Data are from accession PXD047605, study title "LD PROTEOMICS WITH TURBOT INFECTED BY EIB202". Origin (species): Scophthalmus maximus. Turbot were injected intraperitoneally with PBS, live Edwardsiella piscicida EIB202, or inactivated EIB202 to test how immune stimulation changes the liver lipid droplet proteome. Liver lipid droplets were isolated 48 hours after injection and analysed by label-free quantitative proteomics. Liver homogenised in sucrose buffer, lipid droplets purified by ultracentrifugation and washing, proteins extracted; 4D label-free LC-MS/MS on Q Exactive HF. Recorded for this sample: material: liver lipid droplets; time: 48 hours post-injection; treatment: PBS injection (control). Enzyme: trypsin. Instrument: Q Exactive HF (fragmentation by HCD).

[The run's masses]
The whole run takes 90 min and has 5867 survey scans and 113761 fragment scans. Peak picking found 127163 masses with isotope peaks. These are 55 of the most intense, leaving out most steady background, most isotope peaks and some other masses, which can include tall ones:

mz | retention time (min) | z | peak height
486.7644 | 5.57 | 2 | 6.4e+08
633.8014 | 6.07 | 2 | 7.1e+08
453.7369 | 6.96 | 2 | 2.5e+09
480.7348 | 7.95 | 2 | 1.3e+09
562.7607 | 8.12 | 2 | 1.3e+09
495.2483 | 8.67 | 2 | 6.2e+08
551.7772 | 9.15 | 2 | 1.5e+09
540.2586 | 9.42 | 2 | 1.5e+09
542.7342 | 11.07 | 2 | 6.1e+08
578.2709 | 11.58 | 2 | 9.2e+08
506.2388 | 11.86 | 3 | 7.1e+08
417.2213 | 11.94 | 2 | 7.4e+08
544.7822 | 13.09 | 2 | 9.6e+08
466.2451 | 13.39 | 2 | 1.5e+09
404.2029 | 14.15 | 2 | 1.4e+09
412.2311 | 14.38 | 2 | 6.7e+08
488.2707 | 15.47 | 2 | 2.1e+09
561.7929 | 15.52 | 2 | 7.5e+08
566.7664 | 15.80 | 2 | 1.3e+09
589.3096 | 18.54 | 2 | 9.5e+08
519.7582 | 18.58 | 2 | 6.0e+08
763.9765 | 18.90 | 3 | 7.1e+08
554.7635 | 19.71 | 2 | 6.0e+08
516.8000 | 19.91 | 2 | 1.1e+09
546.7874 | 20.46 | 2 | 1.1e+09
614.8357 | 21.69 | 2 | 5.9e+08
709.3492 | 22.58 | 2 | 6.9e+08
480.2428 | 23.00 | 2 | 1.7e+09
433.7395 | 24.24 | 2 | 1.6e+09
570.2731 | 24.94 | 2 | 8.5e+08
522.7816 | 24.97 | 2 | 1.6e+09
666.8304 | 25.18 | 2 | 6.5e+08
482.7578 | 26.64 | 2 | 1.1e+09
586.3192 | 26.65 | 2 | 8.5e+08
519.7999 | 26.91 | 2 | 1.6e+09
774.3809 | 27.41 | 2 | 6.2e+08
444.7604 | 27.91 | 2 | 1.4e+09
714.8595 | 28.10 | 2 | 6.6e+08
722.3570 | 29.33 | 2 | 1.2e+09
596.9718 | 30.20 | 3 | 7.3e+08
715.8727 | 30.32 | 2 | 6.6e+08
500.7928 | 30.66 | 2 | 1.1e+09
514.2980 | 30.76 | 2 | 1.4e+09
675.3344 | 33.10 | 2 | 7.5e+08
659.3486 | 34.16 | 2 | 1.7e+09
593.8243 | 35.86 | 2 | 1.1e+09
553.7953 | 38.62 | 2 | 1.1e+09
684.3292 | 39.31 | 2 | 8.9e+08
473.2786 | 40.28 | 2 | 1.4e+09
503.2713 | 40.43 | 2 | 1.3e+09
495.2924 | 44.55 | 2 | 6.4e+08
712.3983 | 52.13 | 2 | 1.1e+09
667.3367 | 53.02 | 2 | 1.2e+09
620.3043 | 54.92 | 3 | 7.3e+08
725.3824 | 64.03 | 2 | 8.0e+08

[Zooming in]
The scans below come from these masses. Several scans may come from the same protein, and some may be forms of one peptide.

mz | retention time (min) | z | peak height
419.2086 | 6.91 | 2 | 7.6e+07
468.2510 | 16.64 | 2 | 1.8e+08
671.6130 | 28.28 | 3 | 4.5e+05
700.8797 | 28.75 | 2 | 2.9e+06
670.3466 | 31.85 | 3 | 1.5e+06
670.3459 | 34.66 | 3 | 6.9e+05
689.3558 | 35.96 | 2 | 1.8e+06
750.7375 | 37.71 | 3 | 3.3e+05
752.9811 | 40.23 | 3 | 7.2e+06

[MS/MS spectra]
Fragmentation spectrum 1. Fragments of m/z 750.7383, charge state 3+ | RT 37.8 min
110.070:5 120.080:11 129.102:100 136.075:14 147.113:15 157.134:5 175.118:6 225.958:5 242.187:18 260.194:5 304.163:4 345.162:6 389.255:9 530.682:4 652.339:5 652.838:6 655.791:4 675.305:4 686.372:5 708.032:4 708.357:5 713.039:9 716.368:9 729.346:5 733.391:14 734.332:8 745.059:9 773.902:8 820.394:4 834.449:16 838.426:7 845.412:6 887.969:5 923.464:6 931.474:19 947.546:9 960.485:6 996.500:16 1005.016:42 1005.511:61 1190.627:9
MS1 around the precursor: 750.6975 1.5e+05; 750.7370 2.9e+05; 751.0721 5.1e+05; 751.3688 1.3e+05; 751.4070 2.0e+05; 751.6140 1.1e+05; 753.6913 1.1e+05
Explained peaks: 147.113 y1, 260.194 y2, 834.449 y8, 947.546 y9, 1190.627 y11, 773.902 y14^2, 838.426 y15^2, 887.969 y16^2, 931.474 y17^2, 1005.016 y18^2, 713.039 y19^3, 242.187 b2, 389.255 b3, 652.339 b11^2, 960.485 b17^2, 129.102 y1-18, 996.500 y18-17^2, 745.059 precursor-17^3, 120.080 imm F, 652.838 b11^2+i, 1005.511 y18^2+i
Likeliest peptide: LKFSVENNKDQLTSVSEALK
Est. probability: 99%
Protein: Putative C-type lectin domain family 10 member A-like (SMAX5B_004486, A0A2U9B070)

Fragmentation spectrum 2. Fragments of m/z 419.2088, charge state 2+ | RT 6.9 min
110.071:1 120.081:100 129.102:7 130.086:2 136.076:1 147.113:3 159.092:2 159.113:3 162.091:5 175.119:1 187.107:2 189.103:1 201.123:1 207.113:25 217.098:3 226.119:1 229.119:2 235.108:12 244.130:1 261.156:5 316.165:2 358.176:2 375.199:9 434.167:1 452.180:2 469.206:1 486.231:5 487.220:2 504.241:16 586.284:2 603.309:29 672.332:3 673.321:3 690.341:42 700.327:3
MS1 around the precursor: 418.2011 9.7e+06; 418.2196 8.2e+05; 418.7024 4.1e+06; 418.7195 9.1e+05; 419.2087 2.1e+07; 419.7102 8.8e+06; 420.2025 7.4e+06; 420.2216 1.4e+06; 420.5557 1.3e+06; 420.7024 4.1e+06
Explained peaks: 147.113 y1, 261.156 y2, 375.199 y3, 504.241 y4, 603.309 y5, 690.341 y6, 235.108 b2, 129.102 y1-18, 130.086 y1-17, 244.130 y2-17, 358.176 y3-17, 486.231 y4-18, 586.284 y5-17, 672.332 y6-18, 673.321 y6-17, 217.098 b2-18, 316.165 b3-18, 207.113 a2, 159.113 SV-28 internal, 187.107 SV internal, 201.123 VE-28 internal, 229.119 VE internal, 120.081 imm F
Likeliest peptide: FSVENNK
Est. probability: 99%
Protein: Putative C-type lectin domain family 10 member A-like (SMAX5B_004486, A0A2U9B070)

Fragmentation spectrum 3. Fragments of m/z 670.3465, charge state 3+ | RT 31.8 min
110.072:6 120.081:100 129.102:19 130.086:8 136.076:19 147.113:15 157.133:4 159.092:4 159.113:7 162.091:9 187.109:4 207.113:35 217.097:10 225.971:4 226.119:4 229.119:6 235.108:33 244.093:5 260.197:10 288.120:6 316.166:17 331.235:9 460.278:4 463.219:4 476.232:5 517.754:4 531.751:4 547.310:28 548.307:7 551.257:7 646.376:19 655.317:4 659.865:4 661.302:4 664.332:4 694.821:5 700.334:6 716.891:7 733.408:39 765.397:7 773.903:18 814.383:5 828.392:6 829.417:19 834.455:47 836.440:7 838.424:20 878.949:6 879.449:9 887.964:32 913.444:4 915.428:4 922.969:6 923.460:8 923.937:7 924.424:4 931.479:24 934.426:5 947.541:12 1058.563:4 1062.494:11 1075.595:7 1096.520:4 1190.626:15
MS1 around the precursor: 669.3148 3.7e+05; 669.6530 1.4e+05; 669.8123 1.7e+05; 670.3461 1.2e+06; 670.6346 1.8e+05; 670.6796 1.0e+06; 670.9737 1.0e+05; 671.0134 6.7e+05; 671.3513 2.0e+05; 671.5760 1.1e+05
Relative to scan 1, the neutral mass is about 241.18 Da lighter. The peaks in common include that scan's y2, y8, y9, y11, y14^2, y15^2, y16^2 and y17^2. Moved by the same mass, divided by the ion's charge: that scan's b11^2 to 531.751 (b9^2 here).
Explained peaks: 147.113 y1, 260.197 y2, 331.235 y3, 460.278 y4, 547.310 y5, 646.376 y6, 733.408 y7, 834.455 y8, 947.541 y9, 1075.595 y10, 1190.626 y11, 659.865 y12^2, 716.891 y13^2, 773.903 y14^2, 838.424 y15^2, 887.964 y16^2, 931.479 y17^2, 235.108 b2, 463.219 b4, 934.426 b8, 1062.494 b9, 531.751 b9^2, 129.102 y1-18, 130.086 y1-17, 1058.563 y10-17, 765.397 y14-17^2, 829.417 y15-18^2, 878.949 y16-18^2, 879.449 y16-17^2, 217.097 b2-18, 316.166 b3-18, 207.113 a2, 159.113 SV-28 internal, 187.109 SV internal, 229.119 VE internal, 244.093 EN internal, 288.120 SEA internal, 120.081 imm F
Likeliest peptide: FSVENNKDQLTSVSEALK
Est. probability: 99%
Protein: Putative C-type lectin domain family 10 member A-like (SMAX5B_004486, A0A2U9B070)

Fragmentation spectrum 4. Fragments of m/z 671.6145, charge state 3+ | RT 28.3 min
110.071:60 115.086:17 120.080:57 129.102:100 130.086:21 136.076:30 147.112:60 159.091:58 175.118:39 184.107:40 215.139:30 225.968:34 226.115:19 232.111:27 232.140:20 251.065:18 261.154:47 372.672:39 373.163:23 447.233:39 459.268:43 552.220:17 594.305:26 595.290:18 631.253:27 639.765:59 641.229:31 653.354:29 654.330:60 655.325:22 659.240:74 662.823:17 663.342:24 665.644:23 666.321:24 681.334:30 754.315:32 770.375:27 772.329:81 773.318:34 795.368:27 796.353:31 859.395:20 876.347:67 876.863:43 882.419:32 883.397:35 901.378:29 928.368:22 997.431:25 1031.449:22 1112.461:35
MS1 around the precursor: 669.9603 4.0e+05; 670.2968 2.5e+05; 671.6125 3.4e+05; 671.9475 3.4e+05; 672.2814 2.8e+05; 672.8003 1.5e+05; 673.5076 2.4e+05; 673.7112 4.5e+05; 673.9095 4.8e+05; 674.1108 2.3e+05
Explained peaks: 147.112 y1, 261.154 y2, 447.233 y3, 594.305 y4, 681.334 y5, 795.368 y6, 882.419 y7, 997.431 y8, 1112.461 y9, 659.240 b5, 772.329 b6, 901.378 b7, 129.102 y1-18, 130.086 y1-17, 641.229 b5-18, 754.315 b6-18, 110.071 imm H, 120.080 imm F, 136.076 imm Y, 159.091 imm W
Likeliest peptide: EYHDNIEDDSNSFWNK
Est. probability: 99%
Protein: Putative C-type lectin domain family 10 member A-like (SMAX5B_004486, A0A2U9B070)

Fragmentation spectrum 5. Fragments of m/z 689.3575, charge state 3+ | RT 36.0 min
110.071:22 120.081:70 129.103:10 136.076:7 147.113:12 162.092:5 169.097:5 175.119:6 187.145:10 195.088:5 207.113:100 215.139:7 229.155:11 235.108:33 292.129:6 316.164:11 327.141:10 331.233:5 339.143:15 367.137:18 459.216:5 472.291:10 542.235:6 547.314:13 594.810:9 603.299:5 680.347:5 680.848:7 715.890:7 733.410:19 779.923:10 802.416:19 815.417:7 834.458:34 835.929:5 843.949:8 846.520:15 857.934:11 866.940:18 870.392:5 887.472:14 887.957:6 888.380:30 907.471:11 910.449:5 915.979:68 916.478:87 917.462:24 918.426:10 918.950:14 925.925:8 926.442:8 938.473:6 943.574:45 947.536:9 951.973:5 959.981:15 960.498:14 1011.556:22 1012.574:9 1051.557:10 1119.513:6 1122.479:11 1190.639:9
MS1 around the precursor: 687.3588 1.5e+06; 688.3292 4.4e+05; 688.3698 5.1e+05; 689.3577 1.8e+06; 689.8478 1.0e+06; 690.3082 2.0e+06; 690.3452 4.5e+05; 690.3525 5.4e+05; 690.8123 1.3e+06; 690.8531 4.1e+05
Explained peaks: 147.113 y1, 331.233 y3, 547.314 y5, 733.410 y7, 834.458 y8, 947.536 y9, 1190.639 y11, 802.416 y14^2, 866.940 y15^2, 916.478 y16^2, 959.981 y17^2, 235.108 b2, 1119.513 b9, 129.103 y1-18, 857.934 y15-18^2, 907.471 y16-18^2, 316.164 b3-18, 951.973 b17-17^2, 207.113 a2, 187.145 LT-28 internal, 215.139 LT internal, 120.081 imm F
Likeliest peptide: FSVENNK(cam)DQLTSVSEALK
Est. probability: 30%
Protein: Putative C-type lectin domain family 10 member A-like (SMAX5B_004486, A0A2U9B070), if the peptide is right

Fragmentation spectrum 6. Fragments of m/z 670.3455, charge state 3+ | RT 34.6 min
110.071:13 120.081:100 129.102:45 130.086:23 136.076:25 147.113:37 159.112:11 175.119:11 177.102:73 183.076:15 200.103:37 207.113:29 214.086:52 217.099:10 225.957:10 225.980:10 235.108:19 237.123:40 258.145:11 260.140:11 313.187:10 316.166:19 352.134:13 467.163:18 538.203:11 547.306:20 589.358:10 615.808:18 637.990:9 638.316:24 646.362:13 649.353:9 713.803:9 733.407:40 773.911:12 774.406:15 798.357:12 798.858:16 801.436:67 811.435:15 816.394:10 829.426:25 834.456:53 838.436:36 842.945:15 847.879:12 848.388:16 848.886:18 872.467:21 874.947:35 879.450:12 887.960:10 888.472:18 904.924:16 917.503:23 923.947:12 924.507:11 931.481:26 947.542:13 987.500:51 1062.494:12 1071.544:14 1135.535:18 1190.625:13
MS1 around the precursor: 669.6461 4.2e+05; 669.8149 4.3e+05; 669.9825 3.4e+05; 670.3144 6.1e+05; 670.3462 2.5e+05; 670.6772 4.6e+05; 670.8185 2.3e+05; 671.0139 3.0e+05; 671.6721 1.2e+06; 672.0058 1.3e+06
Same precursor as scan 3, but 3 min later. Shared peaks include that scan's y7, y8, y9, y11, y14^2, y15^2, y16^2 and y17^2.
Explained peaks: 147.113 y1, 547.306 y5, 733.407 y7, 834.456 y8, 947.542 y9, 1190.625 y11, 773.911 y14^2, 838.436 y15^2, 887.960 y16^2, 931.481 y17^2, 235.108 b2, 1062.494 b9, 129.102 y1-18, 130.086 y1-17, 829.426 y15-18^2, 879.450 y16-17^2, 217.099 b2-18, 316.166 b3-18, 207.113 a2, 120.081 imm F, 774.406 y14^2+i
Likeliest peptide: FSVENNKDQLTSVSEALK
Est. probability: 99%
Protein: Putative C-type lectin domain family 10 member A-like (SMAX5B_004486, A0A2U9B070)

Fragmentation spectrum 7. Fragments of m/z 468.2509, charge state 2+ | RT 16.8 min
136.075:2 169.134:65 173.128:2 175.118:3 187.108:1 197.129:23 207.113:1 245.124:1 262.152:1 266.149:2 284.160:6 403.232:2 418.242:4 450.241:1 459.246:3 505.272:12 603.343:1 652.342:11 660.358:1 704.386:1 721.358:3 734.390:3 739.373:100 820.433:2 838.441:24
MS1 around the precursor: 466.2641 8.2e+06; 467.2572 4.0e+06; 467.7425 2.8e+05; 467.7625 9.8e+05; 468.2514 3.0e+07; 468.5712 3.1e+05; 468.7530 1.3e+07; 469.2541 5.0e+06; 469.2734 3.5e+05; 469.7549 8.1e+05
Explained peaks: 175.118 y1, 262.152 y2, 418.242 y4, 505.272 y5, 652.342 y6, 739.373 y7, 838.441 y8, 197.129 b2, 284.160 b3, 245.124 y2-17, 721.358 y7-18, 820.433 y8-18, 266.149 b3-18, 169.134 a2, 459.246 precursor-18^2, 187.108 VS internal
Likeliest peptide: PVSFSGVSR
Est. probability: 99%
Protein: Putative C-type lectin domain family 10 member A-like (SMAX5B_004486, A0A2U9B070)

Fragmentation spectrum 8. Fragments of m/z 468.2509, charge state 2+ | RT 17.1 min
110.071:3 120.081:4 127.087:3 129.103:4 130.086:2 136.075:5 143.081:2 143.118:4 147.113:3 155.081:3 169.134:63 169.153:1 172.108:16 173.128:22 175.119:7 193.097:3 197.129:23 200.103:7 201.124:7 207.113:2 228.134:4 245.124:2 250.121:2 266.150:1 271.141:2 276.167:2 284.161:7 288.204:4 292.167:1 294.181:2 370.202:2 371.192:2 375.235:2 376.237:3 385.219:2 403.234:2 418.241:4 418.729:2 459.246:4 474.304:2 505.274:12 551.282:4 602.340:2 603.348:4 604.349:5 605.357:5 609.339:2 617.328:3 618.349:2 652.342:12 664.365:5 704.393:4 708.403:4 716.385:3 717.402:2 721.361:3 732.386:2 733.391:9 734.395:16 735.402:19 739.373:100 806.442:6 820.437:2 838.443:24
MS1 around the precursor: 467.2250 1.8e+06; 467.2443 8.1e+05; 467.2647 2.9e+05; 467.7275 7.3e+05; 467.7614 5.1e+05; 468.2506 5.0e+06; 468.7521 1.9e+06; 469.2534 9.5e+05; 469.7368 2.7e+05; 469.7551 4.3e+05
The same precursor as scan 7 and at about the same time. The peaks in common include that scan's b2, b3, y1, y4, y5, y6, y7 and y8.
Explained peaks: 175.119 y1, 418.241 y4, 505.274 y5, 652.342 y6, 739.373 y7, 838.443 y8, 197.129 b2, 284.161 b3, 245.124 y2-17, 721.361 y7-18, 820.437 y8-18, 266.150 b3-18, 169.134 a2, 459.246 precursor-18^2, 120.081 imm F
Likeliest peptide: PVSFSGVSR
Est. probability: 99%
Protein: Putative C-type lectin domain family 10 member A-like (SMAX5B_004486, A0A2U9B070)

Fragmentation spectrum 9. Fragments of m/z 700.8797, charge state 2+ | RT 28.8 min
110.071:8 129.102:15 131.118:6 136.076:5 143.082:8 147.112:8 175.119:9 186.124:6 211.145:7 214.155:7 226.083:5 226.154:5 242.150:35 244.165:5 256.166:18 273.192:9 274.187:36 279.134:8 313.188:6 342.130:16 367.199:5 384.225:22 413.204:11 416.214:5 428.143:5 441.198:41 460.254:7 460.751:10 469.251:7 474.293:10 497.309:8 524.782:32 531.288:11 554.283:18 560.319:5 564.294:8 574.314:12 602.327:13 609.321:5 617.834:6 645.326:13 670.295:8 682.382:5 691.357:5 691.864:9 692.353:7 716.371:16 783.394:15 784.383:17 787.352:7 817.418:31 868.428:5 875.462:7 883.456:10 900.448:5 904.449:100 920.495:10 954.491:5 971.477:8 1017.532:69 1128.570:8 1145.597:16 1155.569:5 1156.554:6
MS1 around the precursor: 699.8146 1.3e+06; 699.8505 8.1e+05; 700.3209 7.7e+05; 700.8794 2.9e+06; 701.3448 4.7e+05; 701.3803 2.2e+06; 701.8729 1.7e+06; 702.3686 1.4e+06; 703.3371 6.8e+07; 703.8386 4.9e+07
Explained peaks: 175.119 y1, 274.187 y2, 460.254 y4, 531.288 y5, 602.327 y6, 716.371 y7, 817.418 y8, 904.449 y9, 1017.532 y10, 1145.597 y11, 143.082 b2, 256.166 b3, 384.225 b4, 497.309 b5, 1128.570 y11-17, 564.294 y11-18^2, 367.199 b4-17, 214.155 LQ-28 internal, 242.150 LQ internal, 313.188 ALQ internal, 416.214 LSTN internal
Likeliest peptide: AALQLSTNAAADVR
Est. probability: 99%
Protein: Putative C-type lectin domain family 10 member A-like (SMAX5B_004486, A0A2U9B070)

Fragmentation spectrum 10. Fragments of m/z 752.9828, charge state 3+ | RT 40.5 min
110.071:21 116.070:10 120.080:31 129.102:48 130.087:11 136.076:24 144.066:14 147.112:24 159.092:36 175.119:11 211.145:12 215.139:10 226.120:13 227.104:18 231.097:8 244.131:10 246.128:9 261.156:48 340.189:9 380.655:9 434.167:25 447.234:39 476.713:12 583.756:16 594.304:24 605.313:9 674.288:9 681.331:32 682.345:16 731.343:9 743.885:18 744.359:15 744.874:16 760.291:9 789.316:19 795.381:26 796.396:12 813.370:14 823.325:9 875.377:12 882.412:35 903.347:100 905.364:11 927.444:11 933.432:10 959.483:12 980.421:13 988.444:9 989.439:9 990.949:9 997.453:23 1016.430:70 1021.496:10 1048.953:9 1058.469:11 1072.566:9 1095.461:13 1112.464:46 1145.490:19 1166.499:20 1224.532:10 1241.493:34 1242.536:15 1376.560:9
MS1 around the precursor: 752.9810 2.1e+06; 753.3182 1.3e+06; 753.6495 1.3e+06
Against scan 4, this peptide measures about 244.10 Da heavier. Shared peaks include that scan's y2, y3, y4, y5, y6, y7, y8 and y9. Moved by the same mass: that scan's b5 to 903.347 (b7 here), b6 to 1016.430 (b8 here), b7 to 1145.490 (b9 here).
Explained peaks: 147.112 y1, 261.156 y2, 447.234 y3, 594.304 y4, 681.331 y5, 795.381 y6, 882.412 y7, 997.453 y8, 1112.464 y9, 1241.493 y10, 144.066 b1, 674.288 b5, 789.316 b6, 903.347 b7, 1016.430 b8, 1145.490 b9, 129.102 y1-18, 130.087 y1-17, 244.131 y2-17, 980.421 y8-17, 227.104 b2-18, 823.325 b14-18^2, 116.070 a1, 988.444 a8, 231.097 TE internal, 110.071 imm H, 120.080 imm F, 136.076 imm Y, 159.092 imm W, 989.439 a8+i
Likeliest peptide: (ac)-TTEYHDNIEDDSNSFWNK
Est. probability: 99%
Protein: Putative C-type lectin domain family 10 member A-like (SMAX5B_004486, A0A2U9B070)

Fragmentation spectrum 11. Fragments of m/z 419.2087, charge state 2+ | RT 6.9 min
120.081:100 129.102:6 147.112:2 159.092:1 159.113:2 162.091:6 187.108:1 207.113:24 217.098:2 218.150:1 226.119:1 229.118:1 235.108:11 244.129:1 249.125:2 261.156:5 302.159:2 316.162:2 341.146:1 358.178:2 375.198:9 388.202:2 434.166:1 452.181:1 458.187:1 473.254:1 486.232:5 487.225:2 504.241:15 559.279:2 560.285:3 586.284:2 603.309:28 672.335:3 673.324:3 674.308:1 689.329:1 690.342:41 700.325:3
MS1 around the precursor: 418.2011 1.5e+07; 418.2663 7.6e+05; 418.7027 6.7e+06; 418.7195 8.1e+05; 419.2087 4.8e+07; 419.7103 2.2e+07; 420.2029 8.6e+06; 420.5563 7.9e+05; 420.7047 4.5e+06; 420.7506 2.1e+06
Same precursor as scan 2 and at about the same time. Shared peaks include that scan's b2, y1, y2, y3, y4, y5 and y6.
Explained peaks: 147.112 y1, 261.156 y2, 375.198 y3, 504.241 y4, 603.309 y5, 302.159 y5^2, 690.342 y6, 235.108 b2, 129.102 y1-18, 244.129 y2-17, 486.232 y4-18, 586.284 y5-17, 672.335 y6-18, 217.098 b2-18, 316.162 b3-18, 207.113 a2, 159.113 SV-28 internal, 187.108 SV internal, 229.118 VE internal, 120.081 imm F
Likeliest peptide: FSVENNK
Est. probability: 99%
Protein: Putative C-type lectin domain family 10 member A-like (SMAX5B_004486, A0A2U9B070)

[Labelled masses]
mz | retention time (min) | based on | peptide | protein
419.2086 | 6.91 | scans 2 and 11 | FSVENNK | Putative C-type lectin domain family 10 member A-like (A0A2U9B070)
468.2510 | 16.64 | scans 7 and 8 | PVSFSGVSR | Putative C-type lectin domain family 10 member A-like (A0A2U9B070)
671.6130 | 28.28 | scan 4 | EYHDNIEDDSNSFWNK | Putative C-type lectin domain family 10 member A-like (A0A2U9B070)
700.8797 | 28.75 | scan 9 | AALQLSTNAAADVR | Putative C-type lectin domain family 10 member A-like (A0A2U9B070)
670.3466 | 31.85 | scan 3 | FSVENNKDQLTSVSEALK | Putative C-type lectin domain family 10 member A-like (A0A2U9B070)
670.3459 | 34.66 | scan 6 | FSVENNKDQLTSVSEALK | Putative C-type lectin domain family 10 member A-like (A0A2U9B070)
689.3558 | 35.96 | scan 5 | FSVENNK(cam)DQLTSVSEALK (only a guess) | Putative C-type lectin domain family 10 member A-like (A0A2U9B070), if the peptide is right
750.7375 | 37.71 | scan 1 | LKFSVENNKDQLTSVSEALK | Putative C-type lectin domain family 10 member A-like (A0A2U9B070)
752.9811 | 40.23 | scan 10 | (ac)-TTEYHDNIEDDSNSFWNK | Putative C-type lectin domain family 10 member A-like (A0A2U9B070)

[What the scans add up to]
- Scans 1, 2, 3, 4, 6, 7, 8, 9, 10 and 11: 7 peptides of Putative C-type lectin domain family 10 member A-like (SMAX5B_004486, A0A2U9B070). These scans cover residues 156-173, 177-185, 233-246 and 248-267 of its 432 residues. Scan 5 may belong here too.